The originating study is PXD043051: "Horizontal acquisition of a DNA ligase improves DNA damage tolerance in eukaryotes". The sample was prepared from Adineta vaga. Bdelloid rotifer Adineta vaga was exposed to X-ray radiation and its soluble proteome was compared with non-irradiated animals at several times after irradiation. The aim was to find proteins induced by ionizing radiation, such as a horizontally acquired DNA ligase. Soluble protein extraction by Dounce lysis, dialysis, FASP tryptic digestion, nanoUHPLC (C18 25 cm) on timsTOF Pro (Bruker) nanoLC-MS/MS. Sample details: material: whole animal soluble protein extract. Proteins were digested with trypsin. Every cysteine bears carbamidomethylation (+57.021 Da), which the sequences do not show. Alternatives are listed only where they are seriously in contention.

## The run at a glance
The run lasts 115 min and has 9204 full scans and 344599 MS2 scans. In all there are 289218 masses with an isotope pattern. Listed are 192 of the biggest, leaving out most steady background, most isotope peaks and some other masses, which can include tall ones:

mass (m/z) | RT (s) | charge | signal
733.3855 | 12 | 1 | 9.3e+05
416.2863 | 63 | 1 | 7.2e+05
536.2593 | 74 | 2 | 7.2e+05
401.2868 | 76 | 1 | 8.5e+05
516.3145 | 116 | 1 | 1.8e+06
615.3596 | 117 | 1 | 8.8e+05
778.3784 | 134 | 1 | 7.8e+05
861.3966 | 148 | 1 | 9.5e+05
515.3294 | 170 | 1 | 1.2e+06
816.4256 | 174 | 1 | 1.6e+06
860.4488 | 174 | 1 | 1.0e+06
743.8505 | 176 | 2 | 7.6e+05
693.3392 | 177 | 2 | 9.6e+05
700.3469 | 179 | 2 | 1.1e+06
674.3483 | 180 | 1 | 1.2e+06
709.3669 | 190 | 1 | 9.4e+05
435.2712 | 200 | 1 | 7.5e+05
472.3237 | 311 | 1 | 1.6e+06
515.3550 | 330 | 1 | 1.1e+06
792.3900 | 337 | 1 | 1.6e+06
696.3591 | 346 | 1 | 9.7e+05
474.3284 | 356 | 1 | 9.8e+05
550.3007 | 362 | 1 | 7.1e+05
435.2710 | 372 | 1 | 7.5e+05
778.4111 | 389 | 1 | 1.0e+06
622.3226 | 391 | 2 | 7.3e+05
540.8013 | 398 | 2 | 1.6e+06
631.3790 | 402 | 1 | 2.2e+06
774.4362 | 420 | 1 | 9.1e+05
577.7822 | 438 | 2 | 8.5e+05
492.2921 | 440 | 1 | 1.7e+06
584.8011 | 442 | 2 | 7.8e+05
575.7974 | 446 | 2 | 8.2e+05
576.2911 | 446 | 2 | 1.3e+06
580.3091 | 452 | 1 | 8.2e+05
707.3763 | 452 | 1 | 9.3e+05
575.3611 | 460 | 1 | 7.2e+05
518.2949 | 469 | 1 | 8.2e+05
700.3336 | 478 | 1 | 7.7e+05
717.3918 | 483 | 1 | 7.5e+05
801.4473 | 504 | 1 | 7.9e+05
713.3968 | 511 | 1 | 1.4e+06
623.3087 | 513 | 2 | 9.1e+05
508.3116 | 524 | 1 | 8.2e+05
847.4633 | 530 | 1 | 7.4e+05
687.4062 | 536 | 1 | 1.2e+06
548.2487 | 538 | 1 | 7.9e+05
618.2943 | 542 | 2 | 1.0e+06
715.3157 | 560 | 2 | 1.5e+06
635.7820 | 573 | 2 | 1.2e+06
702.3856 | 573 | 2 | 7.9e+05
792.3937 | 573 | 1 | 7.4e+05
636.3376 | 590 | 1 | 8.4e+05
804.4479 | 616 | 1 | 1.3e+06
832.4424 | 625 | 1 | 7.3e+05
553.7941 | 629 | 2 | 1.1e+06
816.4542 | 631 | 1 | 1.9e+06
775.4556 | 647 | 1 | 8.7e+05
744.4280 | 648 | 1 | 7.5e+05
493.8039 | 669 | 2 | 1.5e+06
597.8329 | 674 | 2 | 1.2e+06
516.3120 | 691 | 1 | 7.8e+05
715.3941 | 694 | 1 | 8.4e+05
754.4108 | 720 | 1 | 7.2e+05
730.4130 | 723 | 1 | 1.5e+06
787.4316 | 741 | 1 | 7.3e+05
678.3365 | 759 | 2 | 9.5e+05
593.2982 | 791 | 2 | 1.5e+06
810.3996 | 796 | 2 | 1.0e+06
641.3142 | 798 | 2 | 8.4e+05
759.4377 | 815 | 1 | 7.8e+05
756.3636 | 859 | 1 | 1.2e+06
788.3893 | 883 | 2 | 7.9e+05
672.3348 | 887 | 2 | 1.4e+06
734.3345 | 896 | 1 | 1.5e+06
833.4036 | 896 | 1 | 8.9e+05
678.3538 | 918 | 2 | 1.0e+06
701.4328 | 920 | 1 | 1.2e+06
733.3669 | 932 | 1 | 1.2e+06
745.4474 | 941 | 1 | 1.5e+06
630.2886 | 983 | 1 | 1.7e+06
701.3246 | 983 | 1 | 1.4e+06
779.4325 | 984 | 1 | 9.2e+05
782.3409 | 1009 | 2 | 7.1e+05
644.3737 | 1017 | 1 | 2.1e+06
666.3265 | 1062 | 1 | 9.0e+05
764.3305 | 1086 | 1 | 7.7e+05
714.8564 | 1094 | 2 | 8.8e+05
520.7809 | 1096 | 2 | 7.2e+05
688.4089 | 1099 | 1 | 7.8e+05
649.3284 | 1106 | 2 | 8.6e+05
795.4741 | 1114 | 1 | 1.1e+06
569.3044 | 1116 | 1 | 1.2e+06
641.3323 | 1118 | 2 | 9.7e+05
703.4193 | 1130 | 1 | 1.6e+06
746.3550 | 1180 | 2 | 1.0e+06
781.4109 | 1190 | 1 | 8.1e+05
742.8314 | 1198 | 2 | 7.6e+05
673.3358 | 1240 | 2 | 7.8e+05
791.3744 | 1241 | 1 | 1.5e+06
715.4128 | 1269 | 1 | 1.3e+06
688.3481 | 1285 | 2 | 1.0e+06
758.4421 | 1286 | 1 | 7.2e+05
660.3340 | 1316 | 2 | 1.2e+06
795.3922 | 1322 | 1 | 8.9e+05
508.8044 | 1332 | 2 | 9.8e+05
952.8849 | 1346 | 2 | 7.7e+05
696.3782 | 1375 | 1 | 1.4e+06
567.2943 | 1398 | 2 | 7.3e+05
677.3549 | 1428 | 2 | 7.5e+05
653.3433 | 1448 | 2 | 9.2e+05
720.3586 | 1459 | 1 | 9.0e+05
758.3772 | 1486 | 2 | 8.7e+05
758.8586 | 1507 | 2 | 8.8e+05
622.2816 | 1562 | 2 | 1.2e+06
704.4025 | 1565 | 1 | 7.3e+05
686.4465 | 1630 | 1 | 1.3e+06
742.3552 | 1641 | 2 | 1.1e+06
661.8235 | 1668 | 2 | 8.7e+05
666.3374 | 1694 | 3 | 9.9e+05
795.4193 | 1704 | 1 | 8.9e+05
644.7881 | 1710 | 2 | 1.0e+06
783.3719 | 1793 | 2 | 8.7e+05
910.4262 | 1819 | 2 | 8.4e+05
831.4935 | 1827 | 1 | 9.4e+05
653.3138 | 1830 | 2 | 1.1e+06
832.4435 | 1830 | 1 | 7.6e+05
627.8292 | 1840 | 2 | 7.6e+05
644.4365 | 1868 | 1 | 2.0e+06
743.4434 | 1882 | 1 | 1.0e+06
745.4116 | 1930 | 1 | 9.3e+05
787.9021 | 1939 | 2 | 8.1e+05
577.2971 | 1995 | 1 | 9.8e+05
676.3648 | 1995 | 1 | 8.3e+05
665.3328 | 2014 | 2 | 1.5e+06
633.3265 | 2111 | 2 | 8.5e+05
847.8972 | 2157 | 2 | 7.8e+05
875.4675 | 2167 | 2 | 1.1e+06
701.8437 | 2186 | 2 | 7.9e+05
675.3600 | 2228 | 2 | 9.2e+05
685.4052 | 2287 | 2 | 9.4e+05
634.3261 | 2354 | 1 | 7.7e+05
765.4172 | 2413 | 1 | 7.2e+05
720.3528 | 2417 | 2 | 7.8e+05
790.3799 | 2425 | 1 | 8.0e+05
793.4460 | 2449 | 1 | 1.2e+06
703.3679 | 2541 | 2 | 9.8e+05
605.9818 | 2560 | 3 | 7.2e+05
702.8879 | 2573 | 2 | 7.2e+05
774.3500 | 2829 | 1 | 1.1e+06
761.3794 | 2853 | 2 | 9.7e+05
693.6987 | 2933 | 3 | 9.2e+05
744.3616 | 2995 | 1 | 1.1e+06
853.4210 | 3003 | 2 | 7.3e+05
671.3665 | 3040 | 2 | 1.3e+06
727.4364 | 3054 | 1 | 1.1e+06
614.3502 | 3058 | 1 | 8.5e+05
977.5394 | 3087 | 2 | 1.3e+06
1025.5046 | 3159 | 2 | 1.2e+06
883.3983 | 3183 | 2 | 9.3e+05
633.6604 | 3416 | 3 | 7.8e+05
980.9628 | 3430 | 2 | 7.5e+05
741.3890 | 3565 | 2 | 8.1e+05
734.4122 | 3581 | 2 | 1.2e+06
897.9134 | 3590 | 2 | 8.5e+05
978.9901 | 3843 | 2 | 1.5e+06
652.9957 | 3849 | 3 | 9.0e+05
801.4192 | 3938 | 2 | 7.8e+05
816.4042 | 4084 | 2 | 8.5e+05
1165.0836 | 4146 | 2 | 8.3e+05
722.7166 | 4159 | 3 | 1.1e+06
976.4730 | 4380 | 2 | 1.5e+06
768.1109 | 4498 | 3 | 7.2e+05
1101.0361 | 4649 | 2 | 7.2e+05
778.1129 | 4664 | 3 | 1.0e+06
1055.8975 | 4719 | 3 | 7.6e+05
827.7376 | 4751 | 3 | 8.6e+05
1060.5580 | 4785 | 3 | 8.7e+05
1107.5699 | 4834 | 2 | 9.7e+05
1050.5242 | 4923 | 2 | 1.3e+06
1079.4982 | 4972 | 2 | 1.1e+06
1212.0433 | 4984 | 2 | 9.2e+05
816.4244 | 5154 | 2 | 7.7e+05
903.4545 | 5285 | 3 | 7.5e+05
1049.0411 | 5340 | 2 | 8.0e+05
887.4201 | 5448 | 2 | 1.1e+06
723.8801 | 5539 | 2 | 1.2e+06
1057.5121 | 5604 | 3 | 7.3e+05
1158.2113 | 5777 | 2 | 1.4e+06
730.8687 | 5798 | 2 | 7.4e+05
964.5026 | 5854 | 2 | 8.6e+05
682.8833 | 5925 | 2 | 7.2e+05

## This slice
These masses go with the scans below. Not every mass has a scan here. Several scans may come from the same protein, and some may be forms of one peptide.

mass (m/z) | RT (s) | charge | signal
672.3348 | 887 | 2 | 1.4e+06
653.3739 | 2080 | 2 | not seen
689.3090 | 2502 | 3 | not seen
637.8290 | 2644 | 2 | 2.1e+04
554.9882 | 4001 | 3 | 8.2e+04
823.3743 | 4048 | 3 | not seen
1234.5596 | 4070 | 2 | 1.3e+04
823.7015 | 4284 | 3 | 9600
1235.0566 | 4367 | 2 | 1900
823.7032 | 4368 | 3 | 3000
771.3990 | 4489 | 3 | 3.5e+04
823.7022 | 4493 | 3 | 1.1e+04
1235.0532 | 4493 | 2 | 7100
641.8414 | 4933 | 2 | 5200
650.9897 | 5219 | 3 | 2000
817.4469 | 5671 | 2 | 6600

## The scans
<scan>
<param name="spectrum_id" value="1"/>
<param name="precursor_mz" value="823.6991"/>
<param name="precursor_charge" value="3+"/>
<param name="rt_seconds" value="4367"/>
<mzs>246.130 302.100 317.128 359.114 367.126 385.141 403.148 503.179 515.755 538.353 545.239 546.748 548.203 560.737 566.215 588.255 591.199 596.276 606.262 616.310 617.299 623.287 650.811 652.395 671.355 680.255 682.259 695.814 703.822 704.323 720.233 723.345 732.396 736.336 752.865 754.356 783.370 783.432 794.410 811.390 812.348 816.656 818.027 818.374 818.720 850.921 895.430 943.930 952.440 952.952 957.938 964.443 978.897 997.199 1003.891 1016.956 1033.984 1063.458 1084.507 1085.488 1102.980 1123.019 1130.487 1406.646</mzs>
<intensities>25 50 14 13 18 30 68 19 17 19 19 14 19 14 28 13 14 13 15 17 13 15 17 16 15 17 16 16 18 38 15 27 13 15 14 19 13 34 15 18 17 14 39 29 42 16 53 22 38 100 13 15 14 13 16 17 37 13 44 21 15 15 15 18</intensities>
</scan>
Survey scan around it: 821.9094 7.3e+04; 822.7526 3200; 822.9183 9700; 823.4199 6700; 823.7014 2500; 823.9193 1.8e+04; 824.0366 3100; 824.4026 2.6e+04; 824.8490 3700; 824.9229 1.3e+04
Putative peptide: N[Deamidated]GETYNGNLVSCDNFMNIHLR
Posterior probability: 0.85
Protein: U6 snRNA-associated Sm-like protein LSm4 (LSM4, A0A814GF77, Adineta ricciae)
Peak assignments:
y4	538.353
y5	652.395
y6	783.432
y11	1406.646
y11++	703.822
y15++	895.430
y17++	1033.984
y18++	1084.507
y18+++	723.345
b3	302.100
b4	403.148
b5	566.215
b6	680.255
b4-H2O	385.141
b5-H2O	548.203
prec-NH3+++	818.027

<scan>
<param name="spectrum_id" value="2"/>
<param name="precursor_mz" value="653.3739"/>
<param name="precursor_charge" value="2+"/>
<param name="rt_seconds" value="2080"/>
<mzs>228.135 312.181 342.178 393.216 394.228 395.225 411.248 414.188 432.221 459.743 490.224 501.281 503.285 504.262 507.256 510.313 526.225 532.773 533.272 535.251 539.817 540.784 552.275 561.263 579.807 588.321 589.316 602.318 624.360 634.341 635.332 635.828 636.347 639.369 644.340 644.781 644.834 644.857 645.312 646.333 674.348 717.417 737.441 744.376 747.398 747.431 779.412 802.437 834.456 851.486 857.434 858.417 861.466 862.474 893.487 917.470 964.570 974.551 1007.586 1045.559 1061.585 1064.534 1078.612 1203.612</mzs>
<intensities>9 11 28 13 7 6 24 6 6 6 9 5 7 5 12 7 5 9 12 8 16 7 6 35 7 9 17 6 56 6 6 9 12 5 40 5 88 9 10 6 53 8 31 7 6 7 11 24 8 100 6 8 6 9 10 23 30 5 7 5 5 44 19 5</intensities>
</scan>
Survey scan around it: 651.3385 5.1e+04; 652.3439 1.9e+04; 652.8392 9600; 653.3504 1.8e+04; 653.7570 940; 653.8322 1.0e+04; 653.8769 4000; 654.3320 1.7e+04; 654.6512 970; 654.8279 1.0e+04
Putative peptide: LNNININVVHR
Posterior probability: 0.99
Protein: Uncharacterized protein (IZO911_LOCUS42712, A0A815Q543, Adineta steineri)
Peak assignments:
y2	312.181
y3	411.248
y4	510.313
y5	624.360
y6	737.441
y7	851.486
y8	964.570
y9	1078.612
b2	228.135
b3	342.178
y7-NH3	834.456
y9-NH3	1061.585
y10-NH3++	588.321
b5-NH3	552.275
b7-NH3	779.412
prec-NH3++	644.857

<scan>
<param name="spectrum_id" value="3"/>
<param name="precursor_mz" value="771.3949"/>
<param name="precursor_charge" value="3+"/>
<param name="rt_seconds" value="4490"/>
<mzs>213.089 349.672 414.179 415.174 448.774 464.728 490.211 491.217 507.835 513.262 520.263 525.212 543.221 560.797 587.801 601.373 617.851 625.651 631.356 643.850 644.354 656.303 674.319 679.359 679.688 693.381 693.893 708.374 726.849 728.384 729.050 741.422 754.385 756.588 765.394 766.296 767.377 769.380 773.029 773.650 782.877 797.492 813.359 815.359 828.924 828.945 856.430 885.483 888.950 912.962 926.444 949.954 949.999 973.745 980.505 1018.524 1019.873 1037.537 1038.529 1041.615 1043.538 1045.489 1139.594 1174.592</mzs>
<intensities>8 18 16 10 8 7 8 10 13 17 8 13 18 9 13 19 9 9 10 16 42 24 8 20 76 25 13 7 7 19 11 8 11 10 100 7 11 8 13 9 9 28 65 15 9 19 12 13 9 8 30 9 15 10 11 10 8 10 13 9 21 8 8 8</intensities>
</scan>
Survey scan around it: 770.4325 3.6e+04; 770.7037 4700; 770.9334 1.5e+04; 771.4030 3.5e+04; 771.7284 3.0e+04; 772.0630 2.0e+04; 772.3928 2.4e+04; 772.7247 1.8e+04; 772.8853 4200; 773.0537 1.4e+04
Putative peptide: [Formyl]-TFHELIQGALLEQNLSDDLK
Posterior probability: 0.25
Could also be: T[Formyl]FHELIQGALLEQNLSDDLK (0.10)
The peaks do not settle the modification site.
Protein: Uncharacterized protein (IZO911_LOCUS42712, A0A815Q543, Adineta steineri), if the peptide is right
Peak assignments (best match):
y10	1174.592
y10++	587.801
y11++	644.354
y13++	708.374
y15++	828.945
y16++	885.483
y17++	949.999
y18++	1018.524
y18+++	679.359
y19+++	728.384
b3	414.179
b4	543.221
b5	656.303
b6	769.380
b9++	513.262
b4-H2O	525.212
b10-H2O++	560.797
prec-H2O+++	765.394

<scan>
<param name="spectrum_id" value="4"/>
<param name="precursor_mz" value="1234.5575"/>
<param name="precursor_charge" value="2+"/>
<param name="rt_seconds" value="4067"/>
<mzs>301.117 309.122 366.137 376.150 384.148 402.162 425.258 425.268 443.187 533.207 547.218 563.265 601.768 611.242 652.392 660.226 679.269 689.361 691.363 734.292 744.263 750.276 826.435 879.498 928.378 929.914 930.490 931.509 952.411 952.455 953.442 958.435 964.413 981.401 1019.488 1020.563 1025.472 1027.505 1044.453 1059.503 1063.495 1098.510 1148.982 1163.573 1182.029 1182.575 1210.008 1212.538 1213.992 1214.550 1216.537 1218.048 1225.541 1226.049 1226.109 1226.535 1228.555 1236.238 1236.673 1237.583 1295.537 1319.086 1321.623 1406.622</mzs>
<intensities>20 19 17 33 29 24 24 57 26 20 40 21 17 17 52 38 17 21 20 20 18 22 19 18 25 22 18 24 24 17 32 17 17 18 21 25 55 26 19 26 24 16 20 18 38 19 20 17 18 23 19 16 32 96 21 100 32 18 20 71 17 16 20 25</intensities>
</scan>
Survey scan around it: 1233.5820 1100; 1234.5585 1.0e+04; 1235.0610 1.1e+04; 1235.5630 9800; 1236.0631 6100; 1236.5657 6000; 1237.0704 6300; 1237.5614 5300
Compared with scan 1, the neutral mass is about 0.98 Da lighter. Recurring here: scan 1's y5 and y11. Moved by the same mass: scan 1's b3 to 301.117, b6 to 679.269.
Putative peptide: NGETYNGNLVSCDNFMNIHLR
Posterior probability: 0.90
Protein: U6 snRNA-associated Sm-like protein LSm4 (LSM4, A0A814GF77, Adineta ricciae)
Peak assignments:
y3	425.258
y5	652.392
y7	930.490
y11	1406.622
y16++	952.455
b3	301.117
b4	402.162
b6	679.269
y8-NH3	1027.505
y17-NH3++	1025.472
b4-H2O	384.148
b5-H2O	547.218
prec-H2O++	1225.541
prec-NH3++	1226.049

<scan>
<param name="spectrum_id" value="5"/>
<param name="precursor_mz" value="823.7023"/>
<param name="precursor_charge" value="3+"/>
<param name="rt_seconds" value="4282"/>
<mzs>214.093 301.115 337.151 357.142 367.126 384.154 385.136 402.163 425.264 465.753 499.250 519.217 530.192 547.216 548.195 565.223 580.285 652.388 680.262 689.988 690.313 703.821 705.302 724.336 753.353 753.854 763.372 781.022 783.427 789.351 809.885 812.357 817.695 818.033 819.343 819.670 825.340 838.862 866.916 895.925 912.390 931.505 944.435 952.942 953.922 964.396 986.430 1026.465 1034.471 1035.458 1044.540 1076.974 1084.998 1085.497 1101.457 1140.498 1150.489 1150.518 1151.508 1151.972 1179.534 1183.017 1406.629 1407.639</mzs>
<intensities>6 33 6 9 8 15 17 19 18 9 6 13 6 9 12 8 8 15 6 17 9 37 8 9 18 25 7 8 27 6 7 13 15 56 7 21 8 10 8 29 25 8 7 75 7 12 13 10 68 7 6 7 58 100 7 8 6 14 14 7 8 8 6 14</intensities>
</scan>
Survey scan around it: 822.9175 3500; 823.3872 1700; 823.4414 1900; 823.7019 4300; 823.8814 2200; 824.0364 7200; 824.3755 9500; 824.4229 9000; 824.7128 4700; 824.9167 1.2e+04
The same precursor as scan 1. A modification may sit on another residue here, which would move the fragments between the two sites. Shared peaks include scan 1's b6, y5, y6, y11 and y11++.
Putative peptide: NGETYN[Deamidated]GNLVSCDNFMNIHLR
Posterior probability: 0.65
Could also be: NGETYNGN[Deamidated]LVSCDNFMNIHLR (0.20)
The peaks do not settle the modification site.
Protein: U6 snRNA-associated Sm-like protein LSm4 (LSM4, A0A814GF77, Adineta ricciae)
Peak assignments (best match):
y3	425.264
y5	652.388
y6	783.427
y7++	465.753
y8	1044.540
y9++	580.285
y11	1406.629
y11++	703.821
y12++	753.353
y13++	809.885
y14++	866.916
y16++	952.942
y17++	1034.471
y18++	1084.998
b3	301.115
b4	402.163
b5	565.223
b6	680.262
b9	964.396
b11	1150.489
y16-NH3++	944.435
y19-H2O++	1140.498
b4-H2O	384.154
b4-NH3	385.136
b5-H2O	547.216
b5-NH3	548.195
prec-H2O+++	817.695
prec-NH3+++	818.033
y12++ iso1	753.854
y18++ iso1	1085.497

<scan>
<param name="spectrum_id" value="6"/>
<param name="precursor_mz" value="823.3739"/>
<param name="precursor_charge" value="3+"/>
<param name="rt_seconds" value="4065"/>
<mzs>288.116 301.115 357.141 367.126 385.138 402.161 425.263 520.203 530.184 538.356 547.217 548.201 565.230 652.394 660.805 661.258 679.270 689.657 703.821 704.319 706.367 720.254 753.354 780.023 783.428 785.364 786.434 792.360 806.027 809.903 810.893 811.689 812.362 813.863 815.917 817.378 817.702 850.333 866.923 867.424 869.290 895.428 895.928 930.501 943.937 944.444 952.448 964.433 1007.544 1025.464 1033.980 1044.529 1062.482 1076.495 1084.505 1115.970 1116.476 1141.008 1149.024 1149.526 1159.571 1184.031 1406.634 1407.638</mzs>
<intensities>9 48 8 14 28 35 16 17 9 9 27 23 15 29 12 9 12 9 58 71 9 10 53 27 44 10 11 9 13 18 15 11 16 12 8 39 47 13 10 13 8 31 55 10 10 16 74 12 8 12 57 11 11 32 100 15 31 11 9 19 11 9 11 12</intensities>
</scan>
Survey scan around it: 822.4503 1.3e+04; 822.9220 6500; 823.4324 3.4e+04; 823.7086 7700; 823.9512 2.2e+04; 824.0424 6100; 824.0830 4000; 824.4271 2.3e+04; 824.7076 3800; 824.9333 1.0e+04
Same neutral mass as scan 4, in a different charge state and at about the same time. Shared peaks include that scan's b3, b4, b6, y3, y5, y7, y11 and y16++.
Putative peptide: NGETYNGNLVSCDNFMNIHLR
Posterior probability: 0.99
Protein: U6 snRNA-associated Sm-like protein LSm4 (LSM4, A0A814GF77, Adineta ricciae)
Peak assignments:
y3	425.263
y4	538.356
y5	652.394
y6	783.428
y7	930.501
y8	1044.529
y9	1159.571
y11	1406.634
y11++	703.821
y12++	753.354
y13++	809.903
y14++	866.923
y15++	895.428
y16++	952.448
y17++	1033.980
y18++	1084.505
y19++	1149.024
y20+++	785.364
b3	301.115
b4	402.161
b5	565.230
b6	679.270
b8	850.333
b10	1062.482
b11	1149.526
y16-NH3++	943.937
y17-NH3++	1025.464
b4-NH3	385.138
b5-H2O	547.217
b5-NH3	548.201
b6-H2O	661.258
prec-H2O+++	817.378
prec-NH3+++	817.702
y11++ iso1	704.319
y14++ iso1	867.424
y15++ iso1	895.928
y16-NH3++ iso1	944.444
y11 iso1	1407.638

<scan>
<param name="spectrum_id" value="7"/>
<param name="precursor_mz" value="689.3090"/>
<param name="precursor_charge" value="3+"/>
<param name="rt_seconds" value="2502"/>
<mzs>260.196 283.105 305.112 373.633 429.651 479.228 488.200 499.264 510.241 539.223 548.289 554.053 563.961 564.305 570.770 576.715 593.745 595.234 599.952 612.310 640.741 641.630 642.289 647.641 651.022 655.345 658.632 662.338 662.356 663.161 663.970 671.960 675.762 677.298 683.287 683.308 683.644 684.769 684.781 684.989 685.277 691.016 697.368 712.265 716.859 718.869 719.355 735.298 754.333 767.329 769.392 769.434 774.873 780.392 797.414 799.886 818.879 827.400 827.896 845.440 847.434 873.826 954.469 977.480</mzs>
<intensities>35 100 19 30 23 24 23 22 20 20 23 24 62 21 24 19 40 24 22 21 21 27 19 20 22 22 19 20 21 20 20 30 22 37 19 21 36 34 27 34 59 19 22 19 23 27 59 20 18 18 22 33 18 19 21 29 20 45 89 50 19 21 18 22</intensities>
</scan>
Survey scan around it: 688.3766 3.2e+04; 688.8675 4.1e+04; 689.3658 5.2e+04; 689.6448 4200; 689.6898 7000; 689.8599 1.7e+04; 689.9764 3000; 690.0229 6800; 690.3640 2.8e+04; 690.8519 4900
Putative peptide: none found

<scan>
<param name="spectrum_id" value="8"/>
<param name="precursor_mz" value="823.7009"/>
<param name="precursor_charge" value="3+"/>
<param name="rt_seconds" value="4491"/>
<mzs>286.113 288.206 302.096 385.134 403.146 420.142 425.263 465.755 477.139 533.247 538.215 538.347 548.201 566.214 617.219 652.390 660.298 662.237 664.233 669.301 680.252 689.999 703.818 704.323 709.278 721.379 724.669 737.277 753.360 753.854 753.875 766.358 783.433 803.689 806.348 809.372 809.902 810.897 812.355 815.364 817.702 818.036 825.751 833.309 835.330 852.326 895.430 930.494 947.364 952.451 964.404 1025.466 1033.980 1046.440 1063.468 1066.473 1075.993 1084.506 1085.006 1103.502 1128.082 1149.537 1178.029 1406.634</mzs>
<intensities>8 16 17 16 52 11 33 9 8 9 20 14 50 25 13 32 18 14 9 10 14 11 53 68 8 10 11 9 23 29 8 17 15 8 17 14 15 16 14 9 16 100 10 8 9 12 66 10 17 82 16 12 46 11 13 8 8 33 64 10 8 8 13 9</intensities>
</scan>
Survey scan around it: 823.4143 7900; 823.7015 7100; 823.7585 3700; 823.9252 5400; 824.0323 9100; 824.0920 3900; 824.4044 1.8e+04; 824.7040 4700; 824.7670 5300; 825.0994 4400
The same precursor as scan 1, but 2 min later. Shared peaks include that scan's y4, y5, y6, y11, y11++, y15++, y17++ and y18++.
Putative peptide: N[Deamidated]GETYNGNLVSCDNFMNIHLR
Posterior probability: 0.95
Protein: U6 snRNA-associated Sm-like protein LSm4 (LSM4, A0A814GF77, Adineta ricciae)
Peak assignments:
y2	288.206
y3	425.263
y4	538.347
y5	652.390
y6	783.433
y7	930.494
y7++	465.755
y10++	660.298
y11	1406.634
y11++	703.818
y12++	753.360
y13++	809.902
y15++	895.430
y16++	952.451
y17++	1033.980
y18++	1084.506
y19+++	766.358
b3	302.096
b4	403.146
b5	566.214
b6	680.252
b7	737.277
b9	964.404
b10	1063.468
y17-NH3++	1025.466
y18-NH3++	1075.993
b4-H2O	385.134
b5-H2O	548.201
b6-H2O	662.237
b8-H2O	833.309
b9-NH3	947.364
b10-NH3	1046.440
a5	538.215
a7	709.278
prec-H2O+++	817.702
prec-NH3+++	818.036
int. NGN	286.113
int. SCDN	477.139
y11++ iso1	704.323
y18++ iso1	1085.006

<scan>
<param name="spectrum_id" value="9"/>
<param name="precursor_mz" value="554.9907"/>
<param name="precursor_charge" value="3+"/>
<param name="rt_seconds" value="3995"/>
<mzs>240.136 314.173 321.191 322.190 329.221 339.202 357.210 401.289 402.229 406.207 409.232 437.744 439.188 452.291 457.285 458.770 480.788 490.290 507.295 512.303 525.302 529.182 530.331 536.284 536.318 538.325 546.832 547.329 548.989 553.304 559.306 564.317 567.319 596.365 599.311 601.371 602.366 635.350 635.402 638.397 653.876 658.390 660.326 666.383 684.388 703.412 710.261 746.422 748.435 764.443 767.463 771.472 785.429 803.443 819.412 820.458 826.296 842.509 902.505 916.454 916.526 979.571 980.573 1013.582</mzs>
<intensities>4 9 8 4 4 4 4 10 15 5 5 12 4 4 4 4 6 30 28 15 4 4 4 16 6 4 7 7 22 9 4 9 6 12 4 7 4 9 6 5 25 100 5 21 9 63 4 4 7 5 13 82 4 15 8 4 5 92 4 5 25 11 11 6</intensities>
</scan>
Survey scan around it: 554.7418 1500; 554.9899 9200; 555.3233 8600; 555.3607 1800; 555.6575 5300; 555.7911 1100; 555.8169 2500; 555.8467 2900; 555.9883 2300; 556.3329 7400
Putative peptide: EQILSLLHQALIER
Posterior probability: 0.85
Protein: a variant or close relative of Uncharacterized protein (IZO911_LOCUS42712, A0A815Q543, Adineta steineri)
Peak assignments:
y4	530.331
y5	601.371
y8	979.571
y8++	490.290
y9++	546.832
y13++	767.463
b10++	567.319
b5-H2O	553.304
b6-H2O	666.383
b8-H2O	916.526
b8-H2O++	458.770
prec-H2O+++	548.989
y9++ iso1	547.329
y8 iso1	980.573

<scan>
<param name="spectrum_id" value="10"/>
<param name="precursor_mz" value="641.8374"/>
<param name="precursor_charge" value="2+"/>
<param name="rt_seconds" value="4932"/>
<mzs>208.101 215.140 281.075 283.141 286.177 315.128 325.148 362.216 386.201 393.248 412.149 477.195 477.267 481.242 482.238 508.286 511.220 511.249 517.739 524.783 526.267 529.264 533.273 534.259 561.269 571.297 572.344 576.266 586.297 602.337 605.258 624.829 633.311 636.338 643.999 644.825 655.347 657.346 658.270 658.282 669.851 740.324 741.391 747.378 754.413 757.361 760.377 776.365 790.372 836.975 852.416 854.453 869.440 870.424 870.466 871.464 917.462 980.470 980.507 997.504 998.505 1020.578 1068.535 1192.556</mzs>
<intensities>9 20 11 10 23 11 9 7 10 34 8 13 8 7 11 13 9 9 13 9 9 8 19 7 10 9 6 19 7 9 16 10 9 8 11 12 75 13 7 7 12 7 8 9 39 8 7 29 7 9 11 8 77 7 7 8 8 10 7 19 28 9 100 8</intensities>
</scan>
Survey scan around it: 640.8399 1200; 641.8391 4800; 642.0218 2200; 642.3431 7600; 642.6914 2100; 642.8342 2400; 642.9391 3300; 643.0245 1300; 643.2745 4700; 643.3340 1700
Putative peptide: TLAQDVFDVFK
Posterior probability: 0.99
Protein: Uncharacterized protein (IZO911_LOCUS42712, A0A815Q543, Adineta steineri)
Peak assignments:
y3	393.248
y4	508.286
y5	655.347
y6	754.413
y7	869.440
y8	997.504
y9	1068.535
b2	215.140
b3	286.177
b5	529.264
y7-NH3	852.416
y8-NH3	980.470
y9-NH3++	526.267
b5-H2O	511.249

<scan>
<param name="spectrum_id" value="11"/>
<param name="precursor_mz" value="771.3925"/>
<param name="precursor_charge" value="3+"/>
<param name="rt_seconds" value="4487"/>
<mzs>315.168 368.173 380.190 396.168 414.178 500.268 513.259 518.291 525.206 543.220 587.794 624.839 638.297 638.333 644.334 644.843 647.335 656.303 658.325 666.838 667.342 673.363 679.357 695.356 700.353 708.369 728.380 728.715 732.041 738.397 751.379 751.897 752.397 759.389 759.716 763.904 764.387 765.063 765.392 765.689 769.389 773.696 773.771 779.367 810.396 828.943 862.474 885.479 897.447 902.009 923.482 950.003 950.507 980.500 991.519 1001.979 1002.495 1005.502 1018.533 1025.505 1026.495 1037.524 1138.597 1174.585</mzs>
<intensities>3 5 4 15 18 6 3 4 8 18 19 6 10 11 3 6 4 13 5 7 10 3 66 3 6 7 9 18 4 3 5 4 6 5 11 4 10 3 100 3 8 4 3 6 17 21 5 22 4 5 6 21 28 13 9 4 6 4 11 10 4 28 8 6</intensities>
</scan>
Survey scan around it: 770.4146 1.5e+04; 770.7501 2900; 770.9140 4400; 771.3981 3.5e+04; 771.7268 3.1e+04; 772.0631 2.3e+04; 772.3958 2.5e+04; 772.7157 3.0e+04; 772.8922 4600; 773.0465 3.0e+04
Putative peptide: [Formyl]-TFHELIQGALLEQNLSDDLK
Posterior probability: 0.30
Could also be: T[Formyl]FHELIQGALLEQNLSDDLK (0.10)
The peaks do not settle the modification site.
Protein: Uncharacterized protein (IZO911_LOCUS42712, A0A815Q543, Adineta steineri), if the peptide is right
Peak assignments (best match):
y10	1174.585
y10++	587.794
y11++	644.334
y13++	708.369
y15++	828.943
y16++	885.479
y17++	950.003
y18++	1018.533
y18+++	679.357
y19+++	728.380
b3	414.178
b4	543.220
b5	656.303
b6	769.389
b7	897.447
b9	1025.505
b9++	513.259
b10	1138.597
b3-H2O	396.168
b4-H2O	525.206
b5-H2O	638.297
b6-H2O	751.379
prec-H2O+++	765.392
int. NLS	315.168
int. HEL	380.190
y19+++ iso1	728.715
y17++ iso1	950.507

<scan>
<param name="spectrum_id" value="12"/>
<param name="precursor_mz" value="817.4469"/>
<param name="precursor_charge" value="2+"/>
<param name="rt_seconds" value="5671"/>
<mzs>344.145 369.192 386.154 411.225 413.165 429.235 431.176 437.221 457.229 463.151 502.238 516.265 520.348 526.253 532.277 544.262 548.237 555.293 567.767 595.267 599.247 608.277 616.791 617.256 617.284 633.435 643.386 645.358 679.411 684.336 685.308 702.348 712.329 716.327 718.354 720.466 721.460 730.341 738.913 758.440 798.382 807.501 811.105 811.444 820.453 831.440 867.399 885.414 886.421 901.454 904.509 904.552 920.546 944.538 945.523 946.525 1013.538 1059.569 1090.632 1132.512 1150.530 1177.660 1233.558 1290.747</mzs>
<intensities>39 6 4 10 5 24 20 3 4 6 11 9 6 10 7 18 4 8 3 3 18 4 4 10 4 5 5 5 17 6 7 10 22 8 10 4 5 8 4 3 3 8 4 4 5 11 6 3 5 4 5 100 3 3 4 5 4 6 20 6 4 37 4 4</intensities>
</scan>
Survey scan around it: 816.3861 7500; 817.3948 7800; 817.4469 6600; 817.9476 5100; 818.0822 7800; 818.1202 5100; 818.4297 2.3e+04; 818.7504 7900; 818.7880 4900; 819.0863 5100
Putative peptide: LDDISWPSSIFLLK
Posterior probability: 0.99
Protein: Methyltransferase FkbM domain-containing protein (XAT740_LOCUS52010, A0A816DD68, Adineta ricciae)
Peak assignments:
y4	520.348
y5	633.435
y6	720.466
y7	807.501
y8	904.552
y9	1090.632
y10	1177.660
y11	1290.747
b3	344.145
b4	457.229
b5	544.262
b6	730.341
b5-H2O	526.253
b6-H2O	712.329
a4	429.235
a5	516.265
a6	702.348
int. DDIS	431.176
int. PSSIF	532.277
int. PSSIFL	645.358

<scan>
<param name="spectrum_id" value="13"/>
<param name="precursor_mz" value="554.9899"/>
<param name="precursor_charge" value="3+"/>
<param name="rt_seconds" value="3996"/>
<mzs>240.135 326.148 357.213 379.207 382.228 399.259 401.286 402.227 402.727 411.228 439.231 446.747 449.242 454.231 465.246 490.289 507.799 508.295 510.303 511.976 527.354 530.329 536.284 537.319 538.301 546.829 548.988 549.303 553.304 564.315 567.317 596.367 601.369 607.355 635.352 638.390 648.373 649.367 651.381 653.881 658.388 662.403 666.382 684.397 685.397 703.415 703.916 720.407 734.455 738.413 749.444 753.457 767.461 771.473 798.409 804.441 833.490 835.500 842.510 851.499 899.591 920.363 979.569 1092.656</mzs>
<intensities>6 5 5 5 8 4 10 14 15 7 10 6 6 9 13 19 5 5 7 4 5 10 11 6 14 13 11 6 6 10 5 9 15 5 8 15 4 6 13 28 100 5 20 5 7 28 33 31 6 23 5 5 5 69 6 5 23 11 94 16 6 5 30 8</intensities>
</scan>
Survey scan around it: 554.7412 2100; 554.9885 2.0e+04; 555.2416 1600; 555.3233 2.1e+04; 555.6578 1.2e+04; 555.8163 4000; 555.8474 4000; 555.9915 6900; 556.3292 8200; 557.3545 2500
The same precursor as scan 9 and at about the same time. The peaks in common include that scan's b10++, y4, y5, y8, y8++, y9++ and y13++.
Putative peptide: EQILSLLHQALIER
Posterior probability: 0.90
Protein: a variant or close relative of Uncharacterized protein (IZO911_LOCUS42712, A0A815Q543, Adineta steineri)
Peak assignments:
y4	530.329
y5	601.369
y8	979.569
y8++	490.289
y9	1092.656
y9++	546.829
y13++	767.461
y13+++	511.976
b6	684.397
b10++	567.317
b5-H2O	553.304
b6-H2O	666.382
prec-H2O+++	548.988

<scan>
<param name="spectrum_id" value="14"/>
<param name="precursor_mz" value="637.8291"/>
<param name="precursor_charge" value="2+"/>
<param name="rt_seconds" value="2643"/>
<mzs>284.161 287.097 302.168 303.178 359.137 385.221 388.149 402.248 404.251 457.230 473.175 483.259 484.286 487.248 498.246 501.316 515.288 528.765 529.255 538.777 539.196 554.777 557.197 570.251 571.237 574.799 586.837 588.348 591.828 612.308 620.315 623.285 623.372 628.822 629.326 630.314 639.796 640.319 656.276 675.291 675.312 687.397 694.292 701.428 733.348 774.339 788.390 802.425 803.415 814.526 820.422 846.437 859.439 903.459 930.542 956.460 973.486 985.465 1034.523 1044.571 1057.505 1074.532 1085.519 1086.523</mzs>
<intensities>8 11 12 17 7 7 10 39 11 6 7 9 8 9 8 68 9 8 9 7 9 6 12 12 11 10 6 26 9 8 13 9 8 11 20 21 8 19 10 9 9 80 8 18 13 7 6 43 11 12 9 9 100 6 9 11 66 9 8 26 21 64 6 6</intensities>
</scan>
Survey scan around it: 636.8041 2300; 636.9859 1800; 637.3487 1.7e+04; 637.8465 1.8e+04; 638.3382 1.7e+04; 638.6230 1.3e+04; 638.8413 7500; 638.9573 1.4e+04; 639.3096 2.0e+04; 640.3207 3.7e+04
Putative peptide: no reliable match

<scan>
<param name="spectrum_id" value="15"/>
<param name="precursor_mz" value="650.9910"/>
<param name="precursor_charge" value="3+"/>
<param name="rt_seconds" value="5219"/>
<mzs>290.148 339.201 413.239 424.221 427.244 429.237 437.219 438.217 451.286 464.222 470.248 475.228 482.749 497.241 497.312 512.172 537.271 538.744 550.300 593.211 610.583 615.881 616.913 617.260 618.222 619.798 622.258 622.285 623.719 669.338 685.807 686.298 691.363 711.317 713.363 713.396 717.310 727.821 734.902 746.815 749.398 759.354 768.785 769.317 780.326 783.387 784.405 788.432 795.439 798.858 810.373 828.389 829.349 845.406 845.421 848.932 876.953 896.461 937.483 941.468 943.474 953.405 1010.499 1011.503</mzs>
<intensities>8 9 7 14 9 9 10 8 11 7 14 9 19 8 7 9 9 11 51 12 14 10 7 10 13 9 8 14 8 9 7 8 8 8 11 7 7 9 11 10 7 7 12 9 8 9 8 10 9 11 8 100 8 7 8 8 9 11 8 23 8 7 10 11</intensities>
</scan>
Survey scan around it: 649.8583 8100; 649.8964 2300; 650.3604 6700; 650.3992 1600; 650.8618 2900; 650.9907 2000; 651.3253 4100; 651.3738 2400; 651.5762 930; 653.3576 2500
Putative peptide: KIENYQSFIDYLFDR
Posterior probability: 0.90
Protein: Uncharacterized protein (IZO911_LOCUS42712, A0A815Q543, Adineta steineri)
Peak assignments:
y2	290.148
y3	437.219
y4	550.300
y5	713.363
y6	828.389
y7	941.468
b8	1010.499
b10++	619.798
y6-H2O	810.373
b6-NH3	759.354
b7-H2O	845.421
b8-NH3++	497.241
int. YLF	424.221
b8 iso1	1011.503

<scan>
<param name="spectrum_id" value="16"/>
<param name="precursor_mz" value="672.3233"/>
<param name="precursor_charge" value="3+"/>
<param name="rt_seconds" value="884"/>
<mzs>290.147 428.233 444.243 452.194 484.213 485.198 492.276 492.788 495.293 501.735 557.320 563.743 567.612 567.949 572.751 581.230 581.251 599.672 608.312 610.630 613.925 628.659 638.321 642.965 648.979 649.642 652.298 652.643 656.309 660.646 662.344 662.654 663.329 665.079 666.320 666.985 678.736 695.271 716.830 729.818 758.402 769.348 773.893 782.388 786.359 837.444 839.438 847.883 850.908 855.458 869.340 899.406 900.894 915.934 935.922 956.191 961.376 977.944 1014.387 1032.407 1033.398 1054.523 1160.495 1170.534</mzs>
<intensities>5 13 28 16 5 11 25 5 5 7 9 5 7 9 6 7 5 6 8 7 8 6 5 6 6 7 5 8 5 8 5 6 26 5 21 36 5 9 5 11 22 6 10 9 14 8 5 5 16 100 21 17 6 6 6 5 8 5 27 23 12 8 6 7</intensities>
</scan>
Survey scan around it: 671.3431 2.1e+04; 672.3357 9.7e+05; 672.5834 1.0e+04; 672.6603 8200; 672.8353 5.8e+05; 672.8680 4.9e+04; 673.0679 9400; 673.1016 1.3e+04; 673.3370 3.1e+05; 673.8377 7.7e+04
Putative peptide: ANEHENSSYKPSNIPEAK
Posterior probability: 0.99
Protein: a variant or close relative of Uncharacterized protein (IZO911_LOCUS42712, A0A815Q543, Adineta steineri)
Peak assignments:
y4	444.243
y5	557.320
y7	758.402
y8	855.458
y8++	428.233
y9++	492.276
y14++	782.388
y15++	850.908
y15+++	567.612
y16+++	610.630
b4	452.194
b5	581.230
b6	695.271
b8	869.340
b9	1032.407
b10	1160.495
b13++	729.818
b14++	786.359
b16++	899.406
y8-H2O	837.444
y11-H2O++	608.312
b9-H2O	1014.387
prec-H2O+++	666.320
y15+++ iso1	567.949

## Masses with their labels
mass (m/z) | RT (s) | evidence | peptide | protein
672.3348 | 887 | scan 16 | ANEHENSSYKPSNIPEAK | a variant or close relative of Uncharacterized protein (A0A815Q543)
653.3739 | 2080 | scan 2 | LNNININVVHR | Uncharacterized protein (A0A815Q543)
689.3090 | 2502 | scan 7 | unassigned | -
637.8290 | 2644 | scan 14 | unassigned | -
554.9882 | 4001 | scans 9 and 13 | EQILSLLHQALIER | a variant or close relative of Uncharacterized protein (A0A815Q543)
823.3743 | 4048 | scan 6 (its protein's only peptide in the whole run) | NGETYNGNLVSCDNFMNIHLR | LSM4 (rests on one peptide)
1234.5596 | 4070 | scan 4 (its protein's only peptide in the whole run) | NGETYNGNLVSCDNFMNIHLR | LSM4 (rests on one peptide)
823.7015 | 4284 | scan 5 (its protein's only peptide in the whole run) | NGETYN[Deamidated]GNLVSCDNFMNIHLR (site uncertain) | LSM4 (rests on one peptide)
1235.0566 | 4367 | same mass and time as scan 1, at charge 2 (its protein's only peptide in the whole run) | N[Deamidated]GETYNGNLVSCDNFMNIHLR | LSM4 (rests on one peptide)
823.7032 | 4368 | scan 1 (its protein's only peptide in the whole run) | N[Deamidated]GETYNGNLVSCDNFMNIHLR | LSM4 (rests on one peptide)
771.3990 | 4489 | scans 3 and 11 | [Formyl]-TFHELIQGALLEQNLSDDLK (only a guess) | Uncharacterized protein (A0A815Q543), if the peptide is right
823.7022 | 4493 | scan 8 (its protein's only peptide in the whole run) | N[Deamidated]GETYNGNLVSCDNFMNIHLR | LSM4 (rests on one peptide)
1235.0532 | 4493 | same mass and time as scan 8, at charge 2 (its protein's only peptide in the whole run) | N[Deamidated]GETYNGNLVSCDNFMNIHLR | LSM4 (rests on one peptide)
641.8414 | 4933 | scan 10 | TLAQDVFDVFK | Uncharacterized protein (A0A815Q543)
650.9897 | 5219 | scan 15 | KIENYQSFIDYLFDR | Uncharacterized protein (A0A815Q543)
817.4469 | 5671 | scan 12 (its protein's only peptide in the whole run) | LDDISWPSSIFLLK | Methyltransferase FkbM domain-containing protein (A0A816DD68) (rests on one peptide)

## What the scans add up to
- Scans 2, 9, 10, 13, 15 and 16: 5 peptides of Uncharacterized protein (IZO911_LOCUS42712, A0A815Q543, Adineta steineri) or of its close relatives. Scans 3 and 11 may belong here too.